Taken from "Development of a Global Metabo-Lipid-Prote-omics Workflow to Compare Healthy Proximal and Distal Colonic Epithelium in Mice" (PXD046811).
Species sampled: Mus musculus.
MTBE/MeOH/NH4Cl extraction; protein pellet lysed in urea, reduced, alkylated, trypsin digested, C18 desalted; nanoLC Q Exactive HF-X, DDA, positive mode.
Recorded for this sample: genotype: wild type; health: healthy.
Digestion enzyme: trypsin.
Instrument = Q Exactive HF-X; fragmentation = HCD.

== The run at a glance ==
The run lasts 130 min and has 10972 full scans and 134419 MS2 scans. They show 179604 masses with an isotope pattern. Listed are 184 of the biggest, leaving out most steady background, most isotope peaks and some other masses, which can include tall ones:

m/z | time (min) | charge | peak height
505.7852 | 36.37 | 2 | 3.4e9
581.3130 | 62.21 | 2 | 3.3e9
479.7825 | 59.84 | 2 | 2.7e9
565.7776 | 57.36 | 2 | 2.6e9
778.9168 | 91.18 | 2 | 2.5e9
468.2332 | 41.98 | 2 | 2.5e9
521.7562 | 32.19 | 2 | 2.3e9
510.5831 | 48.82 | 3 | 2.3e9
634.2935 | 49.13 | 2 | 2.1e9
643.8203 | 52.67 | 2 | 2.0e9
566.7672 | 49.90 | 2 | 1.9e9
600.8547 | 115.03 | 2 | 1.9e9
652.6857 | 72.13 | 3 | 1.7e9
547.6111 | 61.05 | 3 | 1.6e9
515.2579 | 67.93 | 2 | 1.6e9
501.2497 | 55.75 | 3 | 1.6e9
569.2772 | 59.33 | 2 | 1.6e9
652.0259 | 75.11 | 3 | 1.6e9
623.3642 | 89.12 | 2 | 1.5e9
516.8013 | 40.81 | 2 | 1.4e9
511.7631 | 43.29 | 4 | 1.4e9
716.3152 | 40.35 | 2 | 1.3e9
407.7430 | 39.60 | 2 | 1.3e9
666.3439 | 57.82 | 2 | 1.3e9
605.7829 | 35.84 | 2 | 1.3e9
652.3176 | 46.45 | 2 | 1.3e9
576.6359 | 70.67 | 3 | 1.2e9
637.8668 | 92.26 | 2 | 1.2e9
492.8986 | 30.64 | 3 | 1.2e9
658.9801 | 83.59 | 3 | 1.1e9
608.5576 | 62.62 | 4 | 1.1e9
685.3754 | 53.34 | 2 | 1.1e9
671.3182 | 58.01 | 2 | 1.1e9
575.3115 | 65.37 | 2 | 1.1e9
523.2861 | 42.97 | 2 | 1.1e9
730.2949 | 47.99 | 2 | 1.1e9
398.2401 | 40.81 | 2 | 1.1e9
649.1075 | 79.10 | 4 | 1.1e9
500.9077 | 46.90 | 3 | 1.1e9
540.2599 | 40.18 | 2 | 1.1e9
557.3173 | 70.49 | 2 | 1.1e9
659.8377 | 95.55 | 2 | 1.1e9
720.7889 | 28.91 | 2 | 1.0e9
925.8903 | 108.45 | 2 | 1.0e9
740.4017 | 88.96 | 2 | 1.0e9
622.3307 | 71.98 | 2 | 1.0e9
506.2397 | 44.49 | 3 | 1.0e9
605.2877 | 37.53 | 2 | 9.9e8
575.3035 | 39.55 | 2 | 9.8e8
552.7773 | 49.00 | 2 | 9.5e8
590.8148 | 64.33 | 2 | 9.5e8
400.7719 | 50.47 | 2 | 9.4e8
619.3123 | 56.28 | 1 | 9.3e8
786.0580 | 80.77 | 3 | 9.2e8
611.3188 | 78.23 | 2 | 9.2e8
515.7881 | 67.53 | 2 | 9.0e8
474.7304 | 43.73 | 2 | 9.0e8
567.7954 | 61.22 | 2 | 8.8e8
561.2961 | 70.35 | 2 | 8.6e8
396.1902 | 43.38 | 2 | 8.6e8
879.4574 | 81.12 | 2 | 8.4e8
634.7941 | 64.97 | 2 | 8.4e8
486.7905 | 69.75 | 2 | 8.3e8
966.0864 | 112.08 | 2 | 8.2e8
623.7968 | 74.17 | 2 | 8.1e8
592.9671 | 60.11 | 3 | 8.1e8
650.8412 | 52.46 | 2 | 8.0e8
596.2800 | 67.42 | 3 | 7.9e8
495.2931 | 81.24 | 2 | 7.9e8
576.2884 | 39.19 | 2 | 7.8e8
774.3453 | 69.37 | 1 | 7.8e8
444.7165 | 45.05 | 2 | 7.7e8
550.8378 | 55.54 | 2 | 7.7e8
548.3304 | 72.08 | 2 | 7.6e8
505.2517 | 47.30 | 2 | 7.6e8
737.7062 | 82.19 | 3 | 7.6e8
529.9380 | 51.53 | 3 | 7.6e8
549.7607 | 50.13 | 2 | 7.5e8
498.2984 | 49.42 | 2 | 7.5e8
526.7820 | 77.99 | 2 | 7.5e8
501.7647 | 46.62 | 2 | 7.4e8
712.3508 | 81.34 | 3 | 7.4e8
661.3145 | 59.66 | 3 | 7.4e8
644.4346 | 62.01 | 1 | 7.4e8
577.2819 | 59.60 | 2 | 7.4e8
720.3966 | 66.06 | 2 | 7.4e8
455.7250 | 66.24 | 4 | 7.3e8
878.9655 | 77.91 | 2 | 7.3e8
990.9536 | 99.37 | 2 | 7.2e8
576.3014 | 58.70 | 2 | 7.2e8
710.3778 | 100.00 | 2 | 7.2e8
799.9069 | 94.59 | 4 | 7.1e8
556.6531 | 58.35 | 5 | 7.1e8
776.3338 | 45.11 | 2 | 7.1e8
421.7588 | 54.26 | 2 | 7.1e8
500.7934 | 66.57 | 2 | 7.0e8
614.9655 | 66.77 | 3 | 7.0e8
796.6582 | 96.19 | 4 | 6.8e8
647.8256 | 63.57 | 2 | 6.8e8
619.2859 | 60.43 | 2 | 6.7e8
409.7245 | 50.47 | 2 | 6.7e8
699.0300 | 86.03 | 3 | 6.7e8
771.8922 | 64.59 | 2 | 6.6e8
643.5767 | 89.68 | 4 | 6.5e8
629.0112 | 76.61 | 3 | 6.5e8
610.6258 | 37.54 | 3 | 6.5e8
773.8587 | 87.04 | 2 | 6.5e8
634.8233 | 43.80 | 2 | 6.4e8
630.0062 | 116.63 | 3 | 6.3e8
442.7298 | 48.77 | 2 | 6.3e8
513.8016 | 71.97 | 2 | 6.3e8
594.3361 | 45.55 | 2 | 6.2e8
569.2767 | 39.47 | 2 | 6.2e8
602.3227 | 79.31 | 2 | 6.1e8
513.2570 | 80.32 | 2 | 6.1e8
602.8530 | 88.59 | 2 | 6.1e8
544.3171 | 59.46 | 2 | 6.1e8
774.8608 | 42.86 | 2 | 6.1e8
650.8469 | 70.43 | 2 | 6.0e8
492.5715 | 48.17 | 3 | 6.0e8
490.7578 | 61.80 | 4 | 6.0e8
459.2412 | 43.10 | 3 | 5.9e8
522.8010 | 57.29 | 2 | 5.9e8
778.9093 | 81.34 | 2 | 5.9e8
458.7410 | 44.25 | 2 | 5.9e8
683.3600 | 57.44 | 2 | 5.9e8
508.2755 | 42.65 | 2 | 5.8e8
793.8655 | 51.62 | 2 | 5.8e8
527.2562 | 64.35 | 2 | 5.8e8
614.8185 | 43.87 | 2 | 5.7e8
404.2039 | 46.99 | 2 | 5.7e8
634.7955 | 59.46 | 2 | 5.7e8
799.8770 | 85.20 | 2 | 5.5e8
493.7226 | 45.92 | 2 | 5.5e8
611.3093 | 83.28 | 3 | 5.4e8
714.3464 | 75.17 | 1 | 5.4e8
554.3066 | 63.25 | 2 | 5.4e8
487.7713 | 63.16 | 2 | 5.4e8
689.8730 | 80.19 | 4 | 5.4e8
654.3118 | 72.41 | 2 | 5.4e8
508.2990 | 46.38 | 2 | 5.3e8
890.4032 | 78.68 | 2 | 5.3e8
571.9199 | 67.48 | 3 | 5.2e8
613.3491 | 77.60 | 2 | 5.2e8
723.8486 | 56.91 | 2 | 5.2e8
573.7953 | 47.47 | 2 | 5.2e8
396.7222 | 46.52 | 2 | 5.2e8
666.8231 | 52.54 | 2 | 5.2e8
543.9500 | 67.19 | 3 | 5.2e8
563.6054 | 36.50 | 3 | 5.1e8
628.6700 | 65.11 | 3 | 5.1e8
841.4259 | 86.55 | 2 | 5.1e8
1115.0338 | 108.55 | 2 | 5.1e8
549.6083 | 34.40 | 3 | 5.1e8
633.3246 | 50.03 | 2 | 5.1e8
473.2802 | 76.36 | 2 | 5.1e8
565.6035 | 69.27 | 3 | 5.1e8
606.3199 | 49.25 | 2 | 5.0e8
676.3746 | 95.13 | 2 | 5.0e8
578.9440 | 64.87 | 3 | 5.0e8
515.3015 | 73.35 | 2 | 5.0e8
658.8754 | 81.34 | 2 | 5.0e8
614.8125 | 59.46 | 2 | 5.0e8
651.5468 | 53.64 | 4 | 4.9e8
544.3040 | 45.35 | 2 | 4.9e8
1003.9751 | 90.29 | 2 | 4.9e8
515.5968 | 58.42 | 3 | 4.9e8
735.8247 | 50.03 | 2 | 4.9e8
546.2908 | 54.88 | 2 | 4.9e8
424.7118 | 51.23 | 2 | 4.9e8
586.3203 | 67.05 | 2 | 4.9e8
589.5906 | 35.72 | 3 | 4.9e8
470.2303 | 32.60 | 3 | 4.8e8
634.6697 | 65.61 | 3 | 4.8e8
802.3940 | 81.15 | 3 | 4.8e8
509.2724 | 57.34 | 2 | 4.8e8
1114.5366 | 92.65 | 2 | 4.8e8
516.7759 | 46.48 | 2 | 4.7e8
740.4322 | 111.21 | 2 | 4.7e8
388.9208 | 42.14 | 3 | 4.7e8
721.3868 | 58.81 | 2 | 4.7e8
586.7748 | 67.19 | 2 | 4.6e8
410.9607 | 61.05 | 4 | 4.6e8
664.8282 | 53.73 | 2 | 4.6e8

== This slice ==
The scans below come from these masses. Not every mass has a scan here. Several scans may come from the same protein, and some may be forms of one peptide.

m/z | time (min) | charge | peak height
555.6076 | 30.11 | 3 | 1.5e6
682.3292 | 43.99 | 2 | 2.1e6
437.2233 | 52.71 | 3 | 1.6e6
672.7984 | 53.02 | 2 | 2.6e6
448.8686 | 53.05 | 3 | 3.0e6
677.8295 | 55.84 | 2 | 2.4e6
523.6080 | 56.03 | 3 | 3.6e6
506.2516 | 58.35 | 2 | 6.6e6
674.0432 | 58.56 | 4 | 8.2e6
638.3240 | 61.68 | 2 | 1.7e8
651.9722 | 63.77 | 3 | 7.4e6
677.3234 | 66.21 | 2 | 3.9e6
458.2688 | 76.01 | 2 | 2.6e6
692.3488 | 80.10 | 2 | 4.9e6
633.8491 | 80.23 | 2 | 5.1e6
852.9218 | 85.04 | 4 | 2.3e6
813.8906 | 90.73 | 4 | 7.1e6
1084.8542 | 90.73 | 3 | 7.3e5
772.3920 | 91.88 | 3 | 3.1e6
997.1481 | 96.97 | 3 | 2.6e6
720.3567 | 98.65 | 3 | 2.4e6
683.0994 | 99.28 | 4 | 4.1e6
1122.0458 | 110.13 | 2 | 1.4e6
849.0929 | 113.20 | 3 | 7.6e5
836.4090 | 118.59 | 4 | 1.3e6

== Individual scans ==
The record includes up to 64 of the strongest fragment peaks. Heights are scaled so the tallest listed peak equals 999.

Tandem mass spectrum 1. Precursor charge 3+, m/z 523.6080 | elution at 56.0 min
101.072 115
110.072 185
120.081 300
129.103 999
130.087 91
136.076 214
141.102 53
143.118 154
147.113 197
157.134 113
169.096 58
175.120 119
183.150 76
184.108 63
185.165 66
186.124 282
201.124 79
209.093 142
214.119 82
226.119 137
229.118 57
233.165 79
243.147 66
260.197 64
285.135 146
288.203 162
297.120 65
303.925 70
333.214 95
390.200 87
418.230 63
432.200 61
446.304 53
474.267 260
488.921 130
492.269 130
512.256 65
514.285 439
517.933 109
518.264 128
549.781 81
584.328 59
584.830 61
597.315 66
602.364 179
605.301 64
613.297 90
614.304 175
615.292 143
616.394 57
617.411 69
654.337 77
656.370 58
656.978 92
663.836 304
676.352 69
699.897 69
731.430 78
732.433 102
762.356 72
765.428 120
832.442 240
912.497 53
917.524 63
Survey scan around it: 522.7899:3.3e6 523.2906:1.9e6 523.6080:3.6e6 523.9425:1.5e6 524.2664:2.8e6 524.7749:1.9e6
Matched peaks: imm. F = 120.08 | imm. Y = 136.08 | y1 = 175.12 | b2-NH3 = 226.12 | b2 = 243.15 | b5-NH3++ = 285.14 | y2 = 288.20 | y4 = 474.27 | y8++ = 492.27 | prec-NH3+++ = 517.93 | prec-NH3+++ 13C = 518.26 | y9++ = 549.78 | y5 = 602.36 | y10-H2O++ = 605.30 | y10++ = 614.30 | y11++ = 663.84 | y6 = 765.43 | y7 = 912.50
Peptide: NKVEDAFYKGELR [0.99]
Protein: Mitochondrial transcription rescue factor 1 (Mtres1, Q9CQF4)

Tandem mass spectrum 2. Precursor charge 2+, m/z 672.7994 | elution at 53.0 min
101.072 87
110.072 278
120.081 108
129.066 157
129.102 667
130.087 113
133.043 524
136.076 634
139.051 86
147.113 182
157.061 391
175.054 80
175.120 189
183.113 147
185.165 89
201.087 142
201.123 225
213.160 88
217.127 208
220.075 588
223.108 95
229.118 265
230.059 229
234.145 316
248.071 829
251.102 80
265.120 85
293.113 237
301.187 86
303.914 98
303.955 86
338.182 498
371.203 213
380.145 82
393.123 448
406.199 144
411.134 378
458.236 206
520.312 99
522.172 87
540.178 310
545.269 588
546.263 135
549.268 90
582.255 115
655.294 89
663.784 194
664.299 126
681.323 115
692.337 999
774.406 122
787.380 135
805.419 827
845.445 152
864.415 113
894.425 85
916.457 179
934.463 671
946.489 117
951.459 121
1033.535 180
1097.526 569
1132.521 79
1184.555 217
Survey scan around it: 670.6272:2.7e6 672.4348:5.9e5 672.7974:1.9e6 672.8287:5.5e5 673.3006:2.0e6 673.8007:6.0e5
Matched peaks: imm. H = 110.07 | imm. F = 120.08 | y1-H2O = 129.10 | y1-NH3 = 130.09 | a1 = 133.04 | imm. Y = 136.08 | y1 = 147.11 | a2 = 220.08 | SY-CO internal = 223.11 | b2-H2O = 230.06 | y2 = 234.15 | b2 = 248.07 | SY internal = 251.10 | YE-CO internal = 265.12 | YE internal = 293.11 | y3 = 371.20 | SYE internal = 380.15 | b3-H2O = 393.12 | YEL internal = 406.20 | b3 = 411.13 | y4 = 458.24 | b4 = 540.18 | y5 = 545.27 | y9++ = 549.27 | y6 = 692.34 | y7 = 805.42 | y8-H2O = 916.46 | y8 = 934.46 | y9 = 1097.53 | y10 = 1184.56
Peptide: C(cam)SYELFSSHSK [0.99]
Protein: Methionine-R-sulfoxide reductase B1 (Msrb1, Q9JLC3)

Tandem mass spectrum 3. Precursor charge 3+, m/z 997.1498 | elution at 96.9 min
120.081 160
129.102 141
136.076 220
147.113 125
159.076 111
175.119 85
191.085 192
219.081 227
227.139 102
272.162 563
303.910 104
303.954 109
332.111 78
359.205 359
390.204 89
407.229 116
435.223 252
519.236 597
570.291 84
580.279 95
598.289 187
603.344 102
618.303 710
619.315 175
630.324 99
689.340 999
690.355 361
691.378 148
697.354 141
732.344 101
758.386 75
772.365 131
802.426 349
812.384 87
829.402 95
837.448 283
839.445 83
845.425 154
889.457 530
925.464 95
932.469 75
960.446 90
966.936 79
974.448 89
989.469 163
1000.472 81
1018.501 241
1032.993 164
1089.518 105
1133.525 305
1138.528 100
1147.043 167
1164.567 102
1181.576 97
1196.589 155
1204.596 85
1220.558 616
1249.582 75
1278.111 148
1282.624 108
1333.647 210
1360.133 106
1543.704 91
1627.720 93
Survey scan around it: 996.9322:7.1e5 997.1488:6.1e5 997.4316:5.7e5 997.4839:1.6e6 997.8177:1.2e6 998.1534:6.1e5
Matched peaks: imm. Y = 136.08 | b2 = 159.08 | y1 = 175.12 | b3 = 272.16 | SDE internal = 332.11 | y3 = 359.21 | a4 = 407.23 | b4 = 435.22 | y4 = 519.24 | a5 = 570.29 | b5-H2O = 580.28 | b5 = 598.29 | y5 = 618.30 | b12-NH3++ = 619.32 | y6 = 689.34 | b6 = 697.35 | b14++ = 772.37 | y7 = 802.43 | b7 = 812.38 | y8 = 889.46 | b8 = 925.46 | y18++ = 989.47 | y9 = 1018.50 | y19++ = 1032.99 | y20++ = 1089.52 | y10 = 1133.53 | y21-NH3++ = 1138.53 | y21++ = 1147.04 | y22++ = 1196.59 | y11 = 1220.56 | y23++ = 1278.11 | y12 = 1333.65 | b14 = 1543.70
Peptide: SALYYVDLSGGKC(cam)ELLSDESLAVC(cam)SPR [0.99]
Protein: Acylamino-acid-releasing enzyme (Apeh, Q8R146)

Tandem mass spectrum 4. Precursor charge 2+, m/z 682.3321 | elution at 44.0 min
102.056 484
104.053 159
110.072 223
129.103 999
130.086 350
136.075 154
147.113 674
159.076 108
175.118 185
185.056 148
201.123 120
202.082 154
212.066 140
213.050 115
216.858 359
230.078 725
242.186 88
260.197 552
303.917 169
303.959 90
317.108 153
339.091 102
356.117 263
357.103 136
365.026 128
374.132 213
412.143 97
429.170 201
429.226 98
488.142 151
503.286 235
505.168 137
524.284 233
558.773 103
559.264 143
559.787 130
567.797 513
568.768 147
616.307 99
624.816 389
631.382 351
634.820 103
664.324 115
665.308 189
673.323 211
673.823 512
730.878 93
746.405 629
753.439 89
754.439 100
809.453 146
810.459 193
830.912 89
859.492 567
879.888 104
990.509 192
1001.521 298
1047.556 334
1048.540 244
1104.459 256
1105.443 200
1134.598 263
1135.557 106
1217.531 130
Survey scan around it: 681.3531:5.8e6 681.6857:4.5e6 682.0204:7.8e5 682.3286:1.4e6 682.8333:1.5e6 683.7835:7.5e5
Matched peaks: imm. E = 102.06 | imm. M = 104.05 | y1-H2O = 129.10 | y1-NH3 = 130.09 | y1 = 147.11 | a2 = 202.08 | b2-H2O = 212.07 | b2-NH3 = 213.05 | b2 = 230.08 | y2-H2O = 242.19 | y2 = 260.20 | b3 = 317.11 | b4-H2O = 356.12 | b4-NH3 = 357.10 | b4 = 374.13 | b5-NH3 = 488.14 | y4 = 503.29 | b5 = 505.17 | y9++ = 524.28 | y10++ = 567.80 | y11-NH3++ = 616.31 | y11++ = 624.82 | y5 = 631.38 | prec-H2O++ = 673.32 | prec-NH3++ = 673.82 | y6 = 746.41 | y7 = 859.49 | y9 = 1047.56 | b10 = 1104.46 | y10 = 1134.60 | b11 = 1217.53
Peptide: DNSGMIDKNELK [0.99]
Protein: Programmed cell death protein 6 (Pdcd6, P12815)

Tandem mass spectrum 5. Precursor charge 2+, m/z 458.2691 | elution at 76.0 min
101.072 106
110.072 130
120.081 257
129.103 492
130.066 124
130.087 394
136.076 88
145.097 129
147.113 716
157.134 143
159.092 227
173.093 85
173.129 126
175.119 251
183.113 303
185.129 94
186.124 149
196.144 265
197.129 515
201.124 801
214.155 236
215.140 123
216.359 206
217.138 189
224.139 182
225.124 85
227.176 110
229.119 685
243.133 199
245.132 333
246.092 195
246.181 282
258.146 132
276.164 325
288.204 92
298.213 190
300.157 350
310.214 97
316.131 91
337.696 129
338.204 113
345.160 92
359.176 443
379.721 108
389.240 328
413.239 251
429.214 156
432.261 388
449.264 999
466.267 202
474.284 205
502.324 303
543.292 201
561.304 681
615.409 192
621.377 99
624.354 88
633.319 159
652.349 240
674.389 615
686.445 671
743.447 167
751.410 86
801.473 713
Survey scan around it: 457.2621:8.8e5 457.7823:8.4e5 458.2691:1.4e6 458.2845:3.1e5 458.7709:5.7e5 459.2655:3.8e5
Matched peaks: a1 = 101.07 | y1-H2O = 129.10 | y1-NH3 = 130.09 | y1 = 147.11 | imm. W = 159.09 | a2 = 214.16 | b2-H2O = 224.14 | b2-NH3 = 225.12 | y2 = 246.18 | y5++ = 337.70 | b3-NH3 = 338.20 | IEW internal = 429.21 | y3 = 432.26 | prec-H2O++ = 449.26 | b4-H2O = 466.27 | y4-H2O = 543.29 | y4 = 561.30 | b5-H2O = 652.35 | y5 = 674.39 | b6-H2O = 751.41
Peptide: QLIEWVK [0.99]
Protein: Beta-1,3-galactosyl-O-glycosyl-glycoprotein beta-1,6-N-acetylglucosaminyltransferase 3 (Gcnt3, Q5JCT0)
Likely also present: LDALLLEK, 2+, precursor 457.78. Ions: b2 = 229.12 | b3 = 300.16 | y3 = 389.24 | b4 = 413.24 | y4 = 502.32 | y5 = 615.41 | y6 = 686.45 | y7 = 801.47

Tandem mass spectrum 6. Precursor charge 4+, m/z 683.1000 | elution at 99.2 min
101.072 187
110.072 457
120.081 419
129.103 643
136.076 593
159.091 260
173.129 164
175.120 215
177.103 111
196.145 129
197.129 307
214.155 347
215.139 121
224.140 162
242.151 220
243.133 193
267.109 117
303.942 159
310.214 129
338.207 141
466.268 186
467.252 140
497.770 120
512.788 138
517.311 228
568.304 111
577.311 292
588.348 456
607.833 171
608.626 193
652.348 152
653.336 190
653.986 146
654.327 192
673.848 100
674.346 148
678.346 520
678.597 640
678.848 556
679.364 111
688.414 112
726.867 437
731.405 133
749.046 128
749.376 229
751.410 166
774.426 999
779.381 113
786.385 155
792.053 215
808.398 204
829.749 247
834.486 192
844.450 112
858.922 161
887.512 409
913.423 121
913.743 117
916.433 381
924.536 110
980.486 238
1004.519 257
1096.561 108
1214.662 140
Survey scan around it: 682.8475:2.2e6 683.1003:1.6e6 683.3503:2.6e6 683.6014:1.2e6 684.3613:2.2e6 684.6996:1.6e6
Matched peaks: a1 = 101.07 | imm. H = 110.07 | imm. Y = 136.08 | imm. W = 159.09 | y1 = 175.12 | TL-H2O internal = 197.13 | a2 = 214.16 | TL internal = 215.14 | b2-H2O = 224.14 | b2 = 242.15 | IE internal = 243.13 | EH internal = 267.11 | b3-NH3 = 338.21 | b4-H2O = 466.27 | b4-NH3 = 467.25 | b8-H2O++ = 497.77 | y8++ = 512.79 | y4 = 517.31 | y9-H2O++ = 568.30 | y9++ = 577.31 | y5 = 588.35 | b5-H2O = 652.35 | b5-NH3 = 653.34 | y16+++ = 653.99 | y16+++ 13C = 654.33 | y11-H2O++ = 674.35 | prec-H2O++++ = 678.35 | prec-NH3++++ = 678.60 | prec-NH3++++ 13C = 678.85 | y12++ = 726.87 | y18+++ = 749.05 | y18+++ 13C = 749.38 | b6-H2O = 751.41 | y6 = 774.43 | b13-H2O++ = 779.38 | y19+++ = 792.05 | y13++ = 808.40 | y20+++ = 829.75 | y14++ = 858.92 | y7 = 887.51 | y15++ = 916.43 | y16++ = 980.49 | b9-NH3 = 1096.56
Peptide: QLIEWVKDTYSPDEHLWATLQR via the M+1 peak [0.99]
Protein: Beta-1,3-galactosyl-O-glycosyl-glycoprotein beta-1,6-N-acetylglucosaminyltransferase 3 (Gcnt3, Q5JCT0)

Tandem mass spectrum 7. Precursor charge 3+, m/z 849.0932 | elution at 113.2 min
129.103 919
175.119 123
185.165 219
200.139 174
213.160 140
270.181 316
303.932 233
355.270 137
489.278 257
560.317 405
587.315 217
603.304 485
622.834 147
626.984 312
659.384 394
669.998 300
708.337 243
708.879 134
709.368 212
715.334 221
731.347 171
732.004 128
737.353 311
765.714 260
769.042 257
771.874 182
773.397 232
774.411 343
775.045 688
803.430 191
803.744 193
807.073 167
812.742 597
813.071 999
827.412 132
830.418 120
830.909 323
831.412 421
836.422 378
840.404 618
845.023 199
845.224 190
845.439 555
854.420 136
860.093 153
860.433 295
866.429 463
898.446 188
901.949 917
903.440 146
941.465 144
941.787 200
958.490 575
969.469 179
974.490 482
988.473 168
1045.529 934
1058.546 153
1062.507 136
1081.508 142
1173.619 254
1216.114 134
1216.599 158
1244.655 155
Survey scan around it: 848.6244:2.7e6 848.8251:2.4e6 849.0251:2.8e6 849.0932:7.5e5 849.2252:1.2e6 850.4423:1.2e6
Matched peaks: y1-H2O = 129.10 | a2 = 185.17 | b2 = 213.16 | b3 = 270.18 | y13-H2O++ = 715.33 | y15++ = 830.91 | y15++ 13C = 831.41 | y18++ = 988.47 | y19++ = 1081.51
Peptide: VLGLWDSLNVIITSDHGMAQC(cam)SK via the M+1 peak [0.60]
Protein: Bis(5'-adenosyl)-triphosphatase enpp4 (Enpp4, Q8BTJ4), if the peptide is right

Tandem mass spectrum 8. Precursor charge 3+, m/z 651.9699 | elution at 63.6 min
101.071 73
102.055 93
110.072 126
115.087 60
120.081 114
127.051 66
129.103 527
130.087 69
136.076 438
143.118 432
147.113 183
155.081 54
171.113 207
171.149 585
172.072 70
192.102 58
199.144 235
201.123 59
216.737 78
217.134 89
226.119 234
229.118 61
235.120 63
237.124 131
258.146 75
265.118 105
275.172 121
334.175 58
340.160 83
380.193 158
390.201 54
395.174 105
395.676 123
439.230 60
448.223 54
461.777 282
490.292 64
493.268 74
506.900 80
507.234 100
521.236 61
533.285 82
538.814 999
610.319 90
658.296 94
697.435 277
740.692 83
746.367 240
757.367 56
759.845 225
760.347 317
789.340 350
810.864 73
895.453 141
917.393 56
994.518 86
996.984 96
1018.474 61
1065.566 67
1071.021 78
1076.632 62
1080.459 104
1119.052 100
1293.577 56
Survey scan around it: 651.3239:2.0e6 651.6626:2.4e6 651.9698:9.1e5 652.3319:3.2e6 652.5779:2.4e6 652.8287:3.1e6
Matched peaks: imm. Q = 101.07 | imm. H = 110.07 | y1-H2O = 129.10 | y1-NH3 = 130.09 | imm. Y = 136.08 | a2 = 143.12 | y1 = 147.11 | b2 = 171.11 | y2-NH3 = 258.15 | y2 = 275.17 | b3 = 334.18 | PQN internal = 340.16 | y3 = 390.20 | PQNV internal = 439.23 | y4 = 521.24 | y5 = 658.30 | y6 = 757.37 | y12++ = 759.85 | y12++ 13C = 760.35 | y7 = 917.39 | y8 = 1080.46 | y10 = 1293.58
Peptide: AVYTPQNVYC(cam)VHMDQK via the M+1 peak [0.60] or AVYTPQ(deam)NVYC(cam)VHMDQK [0.20] or AVYTPQN(deam)VYC(cam)VHMDQK [0.15]
Protein: Beta-1,3-galactosyl-O-glycosyl-glycoprotein beta-1,6-N-acetylglucosaminyltransferase 3 (Gcnt3, Q5JCT0)

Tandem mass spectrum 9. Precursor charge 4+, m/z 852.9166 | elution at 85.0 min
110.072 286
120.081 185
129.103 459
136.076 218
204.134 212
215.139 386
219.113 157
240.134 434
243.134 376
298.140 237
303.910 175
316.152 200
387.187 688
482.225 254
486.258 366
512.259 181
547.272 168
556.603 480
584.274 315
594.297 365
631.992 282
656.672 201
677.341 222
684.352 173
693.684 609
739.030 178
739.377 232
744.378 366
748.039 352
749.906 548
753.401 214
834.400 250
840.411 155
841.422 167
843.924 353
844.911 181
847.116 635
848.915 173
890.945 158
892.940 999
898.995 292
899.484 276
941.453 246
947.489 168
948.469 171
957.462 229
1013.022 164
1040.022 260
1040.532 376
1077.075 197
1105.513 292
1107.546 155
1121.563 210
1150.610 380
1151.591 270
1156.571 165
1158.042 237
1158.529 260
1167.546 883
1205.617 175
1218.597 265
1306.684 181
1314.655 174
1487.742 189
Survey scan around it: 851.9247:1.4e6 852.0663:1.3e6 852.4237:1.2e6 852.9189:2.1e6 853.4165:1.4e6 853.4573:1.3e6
Matched peaks: imm. H = 110.07 | imm. F = 120.08 | imm. Y = 136.08 | b11++ = 512.26 | b16+++ = 556.60 | y10++ = 584.27 | b17+++ = 594.30 | b18+++ = 631.99 | y6 = 677.34 | b20+++ = 693.68 | b21+++ = 748.04 | b16++ = 834.40 | y7 = 840.41 | b17++ = 890.95 | y8 = 941.45 | b18++ = 947.49 | b20++ = 1040.02 | b20++ 13C = 1040.53 | b21++ = 1121.56 | y10 = 1167.55
Peptide: RVALMGGSHGGFLSC(cam)HLIGQYPETYSAC(cam)IAR [0.90]
Protein: Acylamino-acid-releasing enzyme (Apeh, Q8R146)

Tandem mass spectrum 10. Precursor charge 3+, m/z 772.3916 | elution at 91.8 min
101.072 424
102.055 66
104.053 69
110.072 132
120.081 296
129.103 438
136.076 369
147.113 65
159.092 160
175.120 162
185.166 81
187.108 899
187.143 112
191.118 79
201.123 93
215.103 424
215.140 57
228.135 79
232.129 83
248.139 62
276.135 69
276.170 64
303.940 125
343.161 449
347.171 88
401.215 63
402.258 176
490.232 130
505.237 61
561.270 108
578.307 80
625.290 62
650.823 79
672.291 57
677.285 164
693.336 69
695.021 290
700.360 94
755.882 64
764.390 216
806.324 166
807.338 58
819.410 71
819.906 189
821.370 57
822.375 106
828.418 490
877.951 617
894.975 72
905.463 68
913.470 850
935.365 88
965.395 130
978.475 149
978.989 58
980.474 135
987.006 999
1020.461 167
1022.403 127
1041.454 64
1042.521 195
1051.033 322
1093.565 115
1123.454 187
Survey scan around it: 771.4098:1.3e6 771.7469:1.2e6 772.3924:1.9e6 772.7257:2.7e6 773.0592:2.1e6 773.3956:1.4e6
Matched peaks: imm. Q = 101.07 | imm. E = 102.06 | imm. H = 110.07 | imm. F = 120.08 | y1 = 175.12 | a2 = 187.11 | b2 = 215.10 | VQ internal = 228.14 | QF-CO internal = 248.14 | QF internal = 276.14 | b3 = 343.16 | QFA internal = 347.17 | y6++ = 401.22 | y3 = 402.26 | b4 = 490.23 | b5 = 561.27 | y10++ = 650.82 | y11++ = 700.36 | y12-NH3++ = 755.88 | y12++ = 764.39 | y13-H2O++ = 819.41 | y13-NH3++ = 819.91 | y13++ = 828.42 | y14++ = 877.95 | y15++ = 913.47 | y16++ = 987.01 | y17-NH3++ = 1042.52 | y17++ = 1051.03
Peptide: DVQFAVQQVLQEEHFDARR [0.99]
Protein: Acylamino-acid-releasing enzyme (Apeh, Q8R146)
Likely also present: EALKEFDFLVTSEEGDNESR, 3+, precursor 772.36. Ions: y4 = 505.24 | y6 = 677.29 | y7 = 806.32 | b8 = 980.47 | y9 = 1022.40 | b9 = 1093.57 | y10 = 1123.45

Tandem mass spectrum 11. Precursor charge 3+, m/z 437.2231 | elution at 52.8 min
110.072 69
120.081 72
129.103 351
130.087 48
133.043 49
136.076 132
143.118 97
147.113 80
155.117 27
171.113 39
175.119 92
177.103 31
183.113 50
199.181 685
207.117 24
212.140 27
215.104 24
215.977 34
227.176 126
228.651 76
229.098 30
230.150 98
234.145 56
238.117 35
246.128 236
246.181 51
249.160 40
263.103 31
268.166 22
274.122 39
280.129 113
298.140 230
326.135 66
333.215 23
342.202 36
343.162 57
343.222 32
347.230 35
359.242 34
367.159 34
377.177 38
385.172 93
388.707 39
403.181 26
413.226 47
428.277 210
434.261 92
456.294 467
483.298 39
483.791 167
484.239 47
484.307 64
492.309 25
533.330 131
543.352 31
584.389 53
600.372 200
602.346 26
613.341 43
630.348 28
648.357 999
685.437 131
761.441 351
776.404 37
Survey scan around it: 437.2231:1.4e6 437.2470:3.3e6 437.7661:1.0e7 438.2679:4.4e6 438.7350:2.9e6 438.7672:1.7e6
Matched peaks: nothing assigned
Peptide: no peptide assigned
Part of the spectrum fits: IIDVSTVK, 2+, precursor 437.77. Ions: y1 = 147.11 | b2 = 227.18 | y2 = 246.18 | b3 = 342.20 | y3 = 347.23 | y4 = 434.26 | y5 = 533.33 | y6 = 648.36 | y7 = 761.44

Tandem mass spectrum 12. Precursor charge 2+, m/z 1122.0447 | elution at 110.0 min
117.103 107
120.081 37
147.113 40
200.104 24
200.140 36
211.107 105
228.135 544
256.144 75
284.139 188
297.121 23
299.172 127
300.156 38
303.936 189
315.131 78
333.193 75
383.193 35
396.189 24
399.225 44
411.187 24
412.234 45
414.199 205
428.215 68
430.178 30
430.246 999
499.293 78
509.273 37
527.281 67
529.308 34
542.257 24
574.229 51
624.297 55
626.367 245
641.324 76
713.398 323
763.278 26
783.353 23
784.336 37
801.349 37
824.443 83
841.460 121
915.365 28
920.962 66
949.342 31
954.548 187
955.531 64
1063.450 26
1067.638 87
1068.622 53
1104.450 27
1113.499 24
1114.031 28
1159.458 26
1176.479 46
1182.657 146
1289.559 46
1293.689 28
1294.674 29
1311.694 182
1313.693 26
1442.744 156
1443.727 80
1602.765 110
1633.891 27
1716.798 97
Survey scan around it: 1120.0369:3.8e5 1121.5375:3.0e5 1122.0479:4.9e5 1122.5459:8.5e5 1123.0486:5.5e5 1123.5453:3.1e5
Matched peaks: y1 = 147.11 | QA internal = 200.10 | a2 = 200.14 | b2-NH3 = 211.11 | b2 = 228.14 | PW-CO internal = 256.14 | PW internal = 284.14 | b3 = 299.17 | ADL internal = 300.16 | QAD internal = 315.13 | y2 = 333.19 | b4-H2O = 396.19 | y3-H2O = 412.23 | b4 = 414.20 | QADL internal = 428.22 | y3 = 430.25 | b5-H2O = 509.27 | b5 = 527.28 | y4 = 529.31 | b6-NH3 = 624.30 | y5 = 626.37 | b6 = 641.32 | y6 = 713.40 | b7-H2O = 783.35 | b7-NH3 = 784.34 | b7 = 801.35 | y7-NH3 = 824.44 | y7 = 841.46 | b8-NH3 = 915.37 | y8 = 954.55 | y9 = 1067.64 | b10-NH3 = 1159.46 | b10 = 1176.48 | y10 = 1182.66 | b11 = 1289.56 | y11-H2O = 1293.69 | y11-NH3 = 1294.67 | y11 = 1311.69 | y12 = 1442.74 | y13 = 1602.77 | y14 = 1716.80
Peptide: VQADLNC(cam)MEDLLQSPVPWK [0.99]
Protein: Beta-1,3-galactosyl-O-glycosyl-glycoprotein beta-1,6-N-acetylglucosaminyltransferase 3 (Gcnt3, Q5JCT0)

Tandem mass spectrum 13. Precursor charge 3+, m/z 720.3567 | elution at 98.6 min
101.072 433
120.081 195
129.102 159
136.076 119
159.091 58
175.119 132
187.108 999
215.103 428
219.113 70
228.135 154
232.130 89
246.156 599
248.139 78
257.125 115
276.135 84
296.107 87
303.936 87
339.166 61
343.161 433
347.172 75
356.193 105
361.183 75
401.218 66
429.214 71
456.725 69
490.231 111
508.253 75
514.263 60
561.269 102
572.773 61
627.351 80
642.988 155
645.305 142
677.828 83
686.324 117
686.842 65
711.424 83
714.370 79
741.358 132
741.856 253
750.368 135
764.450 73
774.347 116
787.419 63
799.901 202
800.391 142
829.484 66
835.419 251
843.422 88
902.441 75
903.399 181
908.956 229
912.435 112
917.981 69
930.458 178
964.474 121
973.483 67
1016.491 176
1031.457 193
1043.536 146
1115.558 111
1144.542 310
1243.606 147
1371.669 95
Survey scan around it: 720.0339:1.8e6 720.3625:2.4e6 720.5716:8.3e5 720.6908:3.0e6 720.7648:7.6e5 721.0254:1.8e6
Compared with scan 10, this peptide measures about 156.10 Da lighter. The peaks in common include scan 10's b2, b3, b4, b5 and y1. Moved by the same mass, divided by the ion's charge: scan 10's y3 to 246.16 (y2 here), y10++ to 572.77 (y9++ here), y13++ to 750.37 (y12++ here), y14++ to 799.90 (y13++ here), y15++ to 835.42 (y14++ here).
Matched peaks: imm. Q = 101.07 | imm. F = 120.08 | y1 = 175.12 | a2 = 187.11 | b2 = 215.10 | FA internal = 219.11 | VQ internal = 228.14 | y2 = 246.16 | QF-CO internal = 248.14 | QQ internal = 257.13 | QF internal = 276.14 | b3 = 343.16 | QFA internal = 347.17 | VQQ internal = 356.19 | y3 = 361.18 | b4 = 490.23 | y4 = 508.25 | b5 = 561.27 | y9++ = 572.77 | y5 = 645.31 | y11-NH3++ = 677.83 | y12-H2O++ = 741.36 | y12-NH3++ = 741.86 | y12++ = 750.37 | y6 = 774.35 | y13++ = 799.90 | y14++ = 835.42 | y7 = 903.40 | y15++ = 908.96 | y16-NH3++ = 964.47 | y8 = 1031.46 | y9 = 1144.54 | y10 = 1243.61 | y11 = 1371.67
Peptide: DVQFAVQQVLQEEHFDAR [0.99]
Protein: Acylamino-acid-releasing enzyme (Apeh, Q8R146)

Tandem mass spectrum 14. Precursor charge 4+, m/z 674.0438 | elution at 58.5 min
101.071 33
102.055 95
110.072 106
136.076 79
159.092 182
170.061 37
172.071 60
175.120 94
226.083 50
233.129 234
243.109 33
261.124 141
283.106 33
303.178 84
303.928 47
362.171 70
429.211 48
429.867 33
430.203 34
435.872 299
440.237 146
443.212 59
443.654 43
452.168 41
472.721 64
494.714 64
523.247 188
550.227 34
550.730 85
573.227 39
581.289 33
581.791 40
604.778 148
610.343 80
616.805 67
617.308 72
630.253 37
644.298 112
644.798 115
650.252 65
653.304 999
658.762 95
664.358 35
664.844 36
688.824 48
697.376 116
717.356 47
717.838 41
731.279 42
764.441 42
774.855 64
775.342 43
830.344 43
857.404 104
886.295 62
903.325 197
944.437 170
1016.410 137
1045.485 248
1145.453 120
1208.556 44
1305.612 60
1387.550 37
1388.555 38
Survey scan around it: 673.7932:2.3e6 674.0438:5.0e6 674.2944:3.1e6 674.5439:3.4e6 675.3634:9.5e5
Matched peaks: imm. Q = 101.07 | imm. E = 102.06 | imm. H = 110.07 | imm. Y = 136.08 | imm. W = 159.09 | NG internal = 172.07 | y1 = 175.12 | y6+++ = 233.13 | NGA internal = 243.11 | PY internal = 261.12 | y2 = 303.18 | PYT internal = 362.17 | y7++ = 429.21 | y11+++ = 435.87 | y3 = 440.24 | b7++ = 452.17 | y8++ = 472.72 | y9++ = 523.25 | b9++ = 573.23 | y10++ = 604.78 | y5 = 610.34 | b10++ = 630.25 | y11-H2O++ = 644.30 | y11-NH3++ = 644.80 | b11-NH3++ = 650.25 | y11++ = 653.30 | b11++ = 658.76 | y12++ = 688.82 | y6 = 697.38 | b5 = 731.28 | y7 = 857.40 | b7 = 903.33 | y8 = 944.44 | b8 = 1016.41 | y9 = 1045.49 | b9 = 1145.45 | y10 = 1208.56 | y11 = 1305.61 | b12 = 1387.55 | b12 13C = 1388.56
Peptide: WYDHEGDIENGAPYTSC(cam)SGIHQR via the M+1 peak [0.98]
Protein: Beta-1,3-galactosyl-O-glycosyl-glycoprotein beta-1,6-N-acetylglucosaminyltransferase 3 (Gcnt3, Q5JCT0)

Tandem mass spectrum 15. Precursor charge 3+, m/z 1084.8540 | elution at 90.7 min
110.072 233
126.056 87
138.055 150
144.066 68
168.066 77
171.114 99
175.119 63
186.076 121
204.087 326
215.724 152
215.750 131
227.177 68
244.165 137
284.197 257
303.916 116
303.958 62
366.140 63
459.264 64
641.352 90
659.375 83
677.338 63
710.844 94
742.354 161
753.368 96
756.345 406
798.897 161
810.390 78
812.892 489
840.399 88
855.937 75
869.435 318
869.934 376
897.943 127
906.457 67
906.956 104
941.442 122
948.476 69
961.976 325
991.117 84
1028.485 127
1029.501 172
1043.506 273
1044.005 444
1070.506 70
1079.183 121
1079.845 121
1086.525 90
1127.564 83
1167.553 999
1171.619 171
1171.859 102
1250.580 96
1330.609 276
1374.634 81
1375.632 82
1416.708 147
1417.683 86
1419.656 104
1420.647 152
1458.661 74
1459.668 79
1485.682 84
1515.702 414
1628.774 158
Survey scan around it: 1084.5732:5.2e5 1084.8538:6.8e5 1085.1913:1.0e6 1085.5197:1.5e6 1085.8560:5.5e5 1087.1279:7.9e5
Compared with scan 9, the neutral mass is about 156.10 Da lighter. Shared peaks include that scan's y6, y7, y8 and y10. Moved by the same mass, divided by the ion's charge: that scan's b16++ to 756.35 (b15++ here), b17++ to 812.89 (b16++ here), b18++ to 869.44 (b17++ here), b20++ to 961.98 (b19++ here), b21++ to 1043.51 (b20++ here).
Matched peaks: imm. H = 110.07 | b2 = 171.11 | y1 = 175.12 | LI internal = 227.18 | b3 = 284.20 | y6 = 677.34 | b8 = 753.37 | b15++ = 756.35 | b9 = 810.39 | b16++ = 812.89 | y7 = 840.40 | b17++ = 869.44 | b17++ 13C = 869.93 | b18++ = 897.94 | y8 = 941.44 | b19++ = 961.98 | b20++ = 1043.51 | b20++ 13C = 1044.01 | y9 = 1070.51 | prec-NH3+++ = 1079.18 | b12 = 1127.56 | y10 = 1167.55 | y22++ = 1250.58 | y11 = 1330.61 | b14 = 1374.63 | b14 13C = 1375.63 | y26++ = 1419.66 | y12 = 1458.66 | y12 13C = 1459.67 | y13 = 1515.70 | y14 = 1628.77
Peptide: VALMGGSHGGFLSC(cam)HLIGQYPETYSAC(cam)IAR [0.99]
Protein: Acylamino-acid-releasing enzyme (Apeh, Q8R146)

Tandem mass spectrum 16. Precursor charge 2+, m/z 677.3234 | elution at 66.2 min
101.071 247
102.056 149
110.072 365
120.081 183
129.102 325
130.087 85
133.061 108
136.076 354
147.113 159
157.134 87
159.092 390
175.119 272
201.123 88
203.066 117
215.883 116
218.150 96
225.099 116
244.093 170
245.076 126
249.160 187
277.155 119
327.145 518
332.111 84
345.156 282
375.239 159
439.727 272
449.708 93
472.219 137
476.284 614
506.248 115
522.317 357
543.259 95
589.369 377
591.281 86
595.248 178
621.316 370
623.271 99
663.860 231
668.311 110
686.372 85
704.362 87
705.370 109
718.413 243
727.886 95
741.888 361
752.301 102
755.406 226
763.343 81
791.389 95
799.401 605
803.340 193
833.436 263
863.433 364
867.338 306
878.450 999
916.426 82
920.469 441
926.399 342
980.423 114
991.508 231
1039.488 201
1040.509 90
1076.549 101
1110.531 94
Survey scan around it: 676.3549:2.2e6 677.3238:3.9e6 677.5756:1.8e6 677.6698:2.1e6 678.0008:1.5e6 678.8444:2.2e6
Matched peaks: imm. H = 110.07 | imm. W = 159.09 | y1 = 175.12 | b3-H2O = 327.15 | b3 = 345.16 | y8++ = 439.73 | y4 = 522.32 | y8 = 878.45
Peptide: ASWMPGSDPLHR [0.90]
Protein: Beta-1,3-galactosyl-O-glycosyl-glycoprotein beta-1,6-N-acetylglucosaminyltransferase 3 (Gcnt3, Q5JCT0)
Likely also present: VNDEHPAYLASDEITTVR, 3+, precursor 677.33. Ions: y3 = 375.24 | y4 = 476.28 | y5 = 589.37 | b5 = 595.25 | y6 = 718.41 | b7 = 763.34 | y7 = 833.44 | y8 = 920.47 | b8 = 926.40 | y9 = 991.51 | b9 = 1039.49 | b10 = 1110.53

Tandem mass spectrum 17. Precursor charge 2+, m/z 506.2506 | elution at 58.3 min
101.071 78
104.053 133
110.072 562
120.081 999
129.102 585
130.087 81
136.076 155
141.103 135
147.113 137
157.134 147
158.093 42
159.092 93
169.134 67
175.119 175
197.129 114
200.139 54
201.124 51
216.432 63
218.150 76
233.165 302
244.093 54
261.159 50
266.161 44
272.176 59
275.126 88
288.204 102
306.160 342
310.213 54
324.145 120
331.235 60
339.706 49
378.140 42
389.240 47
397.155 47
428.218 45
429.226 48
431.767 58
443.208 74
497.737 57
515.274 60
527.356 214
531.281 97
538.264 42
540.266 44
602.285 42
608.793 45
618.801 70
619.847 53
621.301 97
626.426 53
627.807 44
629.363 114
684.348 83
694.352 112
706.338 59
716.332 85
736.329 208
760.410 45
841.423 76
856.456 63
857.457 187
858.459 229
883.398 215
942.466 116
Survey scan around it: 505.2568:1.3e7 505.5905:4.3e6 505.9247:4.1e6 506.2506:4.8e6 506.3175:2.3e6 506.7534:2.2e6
Matched peaks: imm. M = 104.05 | imm. F = 120.08 | y1-NH3 = 158.09 | y1 = 175.12 | y2 = 306.16 | prec-NH3++ = 497.74 | y5 = 621.30 | b6 = 706.34 | y6 = 736.33 | y7 = 883.40
Peptide: KFDLSDMR [0.99]
Protein: Beta-1,3-galactosyl-O-glycosyl-glycoprotein beta-1,6-N-acetylglucosaminyltransferase 3 (Gcnt3, Q5JCT0)

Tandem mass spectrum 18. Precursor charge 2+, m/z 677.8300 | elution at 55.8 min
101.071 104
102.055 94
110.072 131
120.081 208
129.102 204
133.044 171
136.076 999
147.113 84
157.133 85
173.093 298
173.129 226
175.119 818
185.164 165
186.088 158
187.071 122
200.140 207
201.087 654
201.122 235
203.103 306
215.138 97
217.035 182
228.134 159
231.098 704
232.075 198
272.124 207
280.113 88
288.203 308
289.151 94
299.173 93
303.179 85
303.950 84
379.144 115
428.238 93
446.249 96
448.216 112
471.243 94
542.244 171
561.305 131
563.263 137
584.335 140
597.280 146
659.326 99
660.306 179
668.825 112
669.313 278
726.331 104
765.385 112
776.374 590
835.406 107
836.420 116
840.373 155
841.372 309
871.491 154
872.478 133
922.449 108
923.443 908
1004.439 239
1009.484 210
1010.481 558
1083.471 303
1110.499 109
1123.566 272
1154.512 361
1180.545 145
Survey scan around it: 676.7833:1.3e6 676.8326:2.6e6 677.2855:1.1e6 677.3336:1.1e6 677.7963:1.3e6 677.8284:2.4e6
Matched peaks: imm. Q = 101.07 | imm. E = 102.06 | a2 = 173.13 | y1 = 175.12 | b2 = 201.12 | y2 = 303.18 | y4 = 563.26 | prec-H2O++ = 668.83 | prec-NH3++ = 669.31 | y7 = 923.44 | y8 = 1010.48 | b11 = 1180.55
Peptide: ISGSSMTKEMQR [0.99]
Protein: Uncharacterized protein C10orf62 homolog (Q80Y39)
Likely also present: AEAC(cam)FVNC(cam)VER, 2+, precursor 677.80. Ions: b2 = 201.09 | b3 = 272.12 | y6 = 776.37 | y8 = 1083.47 | y9 = 1154.51

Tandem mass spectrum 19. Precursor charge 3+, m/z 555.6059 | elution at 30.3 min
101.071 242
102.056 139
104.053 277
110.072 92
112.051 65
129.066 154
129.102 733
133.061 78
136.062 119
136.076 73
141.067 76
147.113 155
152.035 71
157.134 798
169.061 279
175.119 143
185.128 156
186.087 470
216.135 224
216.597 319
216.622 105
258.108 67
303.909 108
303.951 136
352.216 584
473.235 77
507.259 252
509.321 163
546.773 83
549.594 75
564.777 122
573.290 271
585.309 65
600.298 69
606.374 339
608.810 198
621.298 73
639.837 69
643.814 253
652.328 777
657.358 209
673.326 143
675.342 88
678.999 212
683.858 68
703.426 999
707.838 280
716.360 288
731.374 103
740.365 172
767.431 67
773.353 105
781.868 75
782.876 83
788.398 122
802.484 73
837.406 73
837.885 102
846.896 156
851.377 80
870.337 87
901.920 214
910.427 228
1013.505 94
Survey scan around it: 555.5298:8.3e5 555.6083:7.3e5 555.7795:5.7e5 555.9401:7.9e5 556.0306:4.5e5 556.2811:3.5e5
Matched peaks: imm. Q = 101.07 | imm. E = 102.06 | imm. M = 104.05 | imm. H = 110.07 | y1-H2O = 129.10 | y1 = 147.11 | b2-NH3 = 169.06 | b2 = 186.09 | y6++ = 352.22 | y4 = 509.32 | y5 = 606.37 | y11++ = 639.84 | y6 = 703.43 | y13++ = 740.37 | y7 = 802.48
Peptide: GQNSMESEVPPPHKK [0.99]
Protein: Beta-1,3-galactosyl-O-glycosyl-glycoprotein beta-1,6-N-acetylglucosaminyltransferase 3 (Gcnt3, Q5JCT0)

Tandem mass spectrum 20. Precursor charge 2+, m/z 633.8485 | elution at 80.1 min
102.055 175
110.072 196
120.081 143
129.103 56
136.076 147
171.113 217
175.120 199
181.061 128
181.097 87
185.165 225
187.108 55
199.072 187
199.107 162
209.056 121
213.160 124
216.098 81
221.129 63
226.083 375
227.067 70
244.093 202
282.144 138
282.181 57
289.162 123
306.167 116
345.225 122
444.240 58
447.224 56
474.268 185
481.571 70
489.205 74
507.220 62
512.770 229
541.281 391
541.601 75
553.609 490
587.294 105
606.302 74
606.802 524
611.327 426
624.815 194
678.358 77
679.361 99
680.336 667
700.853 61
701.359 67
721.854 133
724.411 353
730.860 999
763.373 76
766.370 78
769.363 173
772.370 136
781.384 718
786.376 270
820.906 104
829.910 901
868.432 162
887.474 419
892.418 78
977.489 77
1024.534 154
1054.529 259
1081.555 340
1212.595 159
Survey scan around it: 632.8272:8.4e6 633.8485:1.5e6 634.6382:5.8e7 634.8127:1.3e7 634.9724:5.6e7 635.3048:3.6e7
Matched peaks: imm. Y = 136.08 | y1 = 175.12 | a2 = 185.17 | b2 = 213.16 | b3-H2O = 282.18 | y5 = 606.30 | y6 = 769.36 | y7 = 868.43 | y9 = 1054.53
Peptide: LVSVVYASWSR [0.90]
Protein: Beta-1,3-galactosyl-O-glycosyl-glycoprotein beta-1,6-N-acetylglucosaminyltransferase 3 (Gcnt3, Q5JCT0)
Likely also present: ENPTTFMGHYLHEVAR, 3+, precursor 634.64. Ions: b2 = 244.09 | y3 = 345.23 | y4 = 474.27 | y5 = 611.33 | y6 = 724.41 | y7 = 887.47 | y8 = 1024.53 | y9 = 1081.56 | y10 = 1212.60

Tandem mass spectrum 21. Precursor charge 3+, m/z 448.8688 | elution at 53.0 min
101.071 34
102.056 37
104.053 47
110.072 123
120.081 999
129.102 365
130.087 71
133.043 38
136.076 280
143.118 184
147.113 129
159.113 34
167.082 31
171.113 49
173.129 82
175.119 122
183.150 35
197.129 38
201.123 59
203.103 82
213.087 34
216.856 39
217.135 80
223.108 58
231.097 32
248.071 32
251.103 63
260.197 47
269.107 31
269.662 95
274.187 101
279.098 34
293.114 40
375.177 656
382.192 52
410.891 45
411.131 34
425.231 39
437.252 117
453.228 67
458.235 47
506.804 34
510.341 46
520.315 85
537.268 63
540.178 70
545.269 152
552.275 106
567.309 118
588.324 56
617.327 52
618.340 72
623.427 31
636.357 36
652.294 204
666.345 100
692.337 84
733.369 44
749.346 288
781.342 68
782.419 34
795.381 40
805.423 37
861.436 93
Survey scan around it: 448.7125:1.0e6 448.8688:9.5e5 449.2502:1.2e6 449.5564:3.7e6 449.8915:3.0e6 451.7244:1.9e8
Same neutral mass as scan 2, at another charge and at about the same time. The peaks in common include scan 2's b2, b3, b4, y1, y4, y5, y6 and y7.
Matched peaks: imm. E = 102.06 | imm. H = 110.07 | imm. F = 120.08 | y1-H2O = 129.10 | y1-NH3 = 130.09 | a1 = 133.04 | imm. Y = 136.08 | y1 = 147.11 | b2 = 248.07 | b3 = 411.13 | y4 = 458.24 | b4 = 540.18 | y5 = 545.27 | y6 = 692.34 | y7 = 805.42
Peptide: C(cam)SYELFSSHSK [0.99]
Protein: Methionine-R-sulfoxide reductase B1 (Msrb1, Q9JLC3)
Likely also present: LMHAIGGDDYVR, 3+, precursor 449.56. Ions: y1 = 175.12 | y2 = 274.19 | b3 = 382.19 | y3 = 437.25 | b4 = 453.23 | y4 = 552.28 | b8 = 795.38

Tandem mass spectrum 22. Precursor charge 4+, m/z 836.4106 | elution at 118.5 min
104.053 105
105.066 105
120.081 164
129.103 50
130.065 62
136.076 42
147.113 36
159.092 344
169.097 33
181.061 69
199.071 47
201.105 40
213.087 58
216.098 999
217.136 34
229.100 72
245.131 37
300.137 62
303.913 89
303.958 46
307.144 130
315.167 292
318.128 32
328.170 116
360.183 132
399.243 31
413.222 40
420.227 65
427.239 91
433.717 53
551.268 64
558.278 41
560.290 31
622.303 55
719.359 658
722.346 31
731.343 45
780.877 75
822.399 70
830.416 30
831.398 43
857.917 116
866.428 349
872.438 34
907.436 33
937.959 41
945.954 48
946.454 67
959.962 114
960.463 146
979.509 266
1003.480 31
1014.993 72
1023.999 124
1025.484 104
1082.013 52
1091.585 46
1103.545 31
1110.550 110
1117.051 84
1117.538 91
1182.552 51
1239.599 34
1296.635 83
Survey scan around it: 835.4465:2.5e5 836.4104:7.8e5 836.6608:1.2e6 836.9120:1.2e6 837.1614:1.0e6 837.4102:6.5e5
Matched peaks: imm. M = 104.05 | imm. F = 120.08 | y1-H2O = 129.10 | y1 = 147.11 | imm. W = 159.09 | PA internal = 169.10 | b2-NH3 = 199.07 | PM-CO internal = 201.11 | b2 = 216.10 | ML-CO internal = 217.14 | PM internal = 229.10 | ML internal = 245.13 | PAM internal = 300.14 | y2 = 307.14 | b3 = 315.17 | WM internal = 318.13 | VPM internal = 328.17 | y6++ = 360.18 | PAML internal = 413.22 | y3 = 420.23 | VPMV internal = 427.24 | y7++ = 433.72 | y4 = 551.27 | PMVVM internal = 558.28 | y5 = 622.30 | y6 = 719.36 | y7 = 866.43 | b8 = 872.44 | b18++ = 937.96 | y8 = 979.51 | b20-H2O++ = 1014.99 | b20++ = 1024.00 | y19-NH3++ = 1082.01 | y9 = 1110.55 | b22++ = 1182.55 | y10 = 1296.64
Peptide: SQVPMVVMPHGGPHSSFVTAWMLFPAMLC(cam)K [0.99]
Protein: Acylamino-acid-releasing enzyme (Apeh, Q8R146)

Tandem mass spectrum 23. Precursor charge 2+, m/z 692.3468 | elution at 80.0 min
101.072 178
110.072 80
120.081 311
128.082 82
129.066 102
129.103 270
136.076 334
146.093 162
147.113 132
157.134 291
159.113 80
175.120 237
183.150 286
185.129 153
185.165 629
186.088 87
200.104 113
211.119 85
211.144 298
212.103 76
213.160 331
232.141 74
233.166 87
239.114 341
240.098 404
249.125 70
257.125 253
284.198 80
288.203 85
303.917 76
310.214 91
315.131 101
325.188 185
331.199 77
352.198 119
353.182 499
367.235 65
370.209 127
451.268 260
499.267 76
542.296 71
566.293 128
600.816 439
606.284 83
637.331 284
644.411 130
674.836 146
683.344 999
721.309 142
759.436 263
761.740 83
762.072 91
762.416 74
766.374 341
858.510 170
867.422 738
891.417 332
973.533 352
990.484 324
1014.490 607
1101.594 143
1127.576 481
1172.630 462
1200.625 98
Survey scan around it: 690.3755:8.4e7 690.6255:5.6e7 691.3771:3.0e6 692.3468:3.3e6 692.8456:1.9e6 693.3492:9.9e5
Matched peaks: a1 = 101.07 | imm. F = 120.08 | imm. Y = 136.08 | y1 = 175.12 | b2-H2O = 239.11 | b2-NH3 = 240.10 | FT internal = 249.13 | b2 = 257.13 | y2 = 288.20 | b3-H2O = 352.20 | b3-NH3 = 353.18 | b3 = 370.21 | y3 = 451.27 | b4-H2O = 499.27 | y4 = 566.29 | y5 = 637.33 | prec-H2O++ = 683.34 | y6 = 766.37 | y7 = 867.42 | y8 = 1014.49 | y9 = 1127.58
Peptide: QQLFTEADYLR [0.99]
Protein: Beta-1,3-galactosyl-O-glycosyl-glycoprotein beta-1,6-N-acetylglucosaminyltransferase 3 (Gcnt3, Q5JCT0)
Likely also present: VIAQDVDTAALLR, 2+, precursor 692.89. Ions: b2 = 213.16 | b3 = 284.20 | y6 = 644.41 | y7 = 759.44 | y8 = 858.51 | y9 = 973.53 | y10 = 1101.59 | y11 = 1172.63

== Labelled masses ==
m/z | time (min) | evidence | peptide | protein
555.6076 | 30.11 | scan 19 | GQNSMESEVPPPHKK | Gcnt3
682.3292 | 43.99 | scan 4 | DNSGMIDKNELK | Pdcd6
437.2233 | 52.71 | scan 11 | not assigned | -
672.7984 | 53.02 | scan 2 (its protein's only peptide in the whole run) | C(cam)SYELFSSHSK | Msrb1 (rests on one peptide)
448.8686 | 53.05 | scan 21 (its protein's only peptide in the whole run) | C(cam)SYELFSSHSK | Msrb1 (rests on one peptide)
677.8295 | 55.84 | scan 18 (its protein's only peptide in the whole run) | ISGSSMTKEMQR | Uncharacterized protein C10orf62 homolog (Q80Y39) (rests on one peptide)
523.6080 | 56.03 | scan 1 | NKVEDAFYKGELR | Mtres1
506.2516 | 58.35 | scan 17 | KFDLSDMR | Gcnt3
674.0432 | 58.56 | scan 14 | WYDHEGDIENGAPYTSC(cam)SGIHQR via the M+1 peak | Gcnt3
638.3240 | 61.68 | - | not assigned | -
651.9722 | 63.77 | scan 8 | AVYTPQNVYC(cam)VHMDQK via the M+1 peak (uncertain) | Gcnt3
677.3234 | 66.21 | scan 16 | ASWMPGSDPLHR | Gcnt3
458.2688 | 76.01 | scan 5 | QLIEWVK | Gcnt3
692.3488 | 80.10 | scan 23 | QQLFTEADYLR | Gcnt3
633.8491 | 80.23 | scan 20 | LVSVVYASWSR | Gcnt3
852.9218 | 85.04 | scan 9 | RVALMGGSHGGFLSC(cam)HLIGQYPETYSAC(cam)IAR | Apeh
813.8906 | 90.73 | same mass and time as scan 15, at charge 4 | VALMGGSHGGFLSC(cam)HLIGQYPETYSAC(cam)IAR | Apeh
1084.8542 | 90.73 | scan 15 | VALMGGSHGGFLSC(cam)HLIGQYPETYSAC(cam)IAR | Apeh
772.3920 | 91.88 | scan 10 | DVQFAVQQVLQEEHFDARR | Apeh
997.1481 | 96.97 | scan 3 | SALYYVDLSGGKC(cam)ELLSDESLAVC(cam)SPR | Apeh
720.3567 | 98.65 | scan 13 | DVQFAVQQVLQEEHFDAR | Apeh
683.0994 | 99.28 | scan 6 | QLIEWVKDTYSPDEHLWATLQR via the M+1 peak | Gcnt3
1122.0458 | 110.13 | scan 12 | VQADLNC(cam)MEDLLQSPVPWK | Gcnt3
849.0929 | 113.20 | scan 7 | VLGLWDSLNVIITSDHGMAQC(cam)SK via the M+1 peak (uncertain) | Enpp4, if the peptide is right
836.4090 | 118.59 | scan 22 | SQVPMVVMPHGGPHSSFVTAWMLFPAMLC(cam)K | Apeh

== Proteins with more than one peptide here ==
- Scans 3, 9, 10, 13, 15 and 22: 6 peptides of Acylamino-acid-releasing enzyme (Apeh, Q8R146). These scans cover residues 280-306, 498-527 and 562-610 of its 732 residues.
- Scans 5, 6, 8, 12, 14, 16, 17, 19, 20 and 23: 10 peptides of Beta-1,3-galactosyl-O-glycosyl-glycoprotein beta-1,6-N-acetylglucosaminyltransferase 3 (Gcnt3, Q5JCT0). These scans cover residues 95-105, 152-167, 192-221, 248-262, 316-357 and 365-387 of its 437 residues.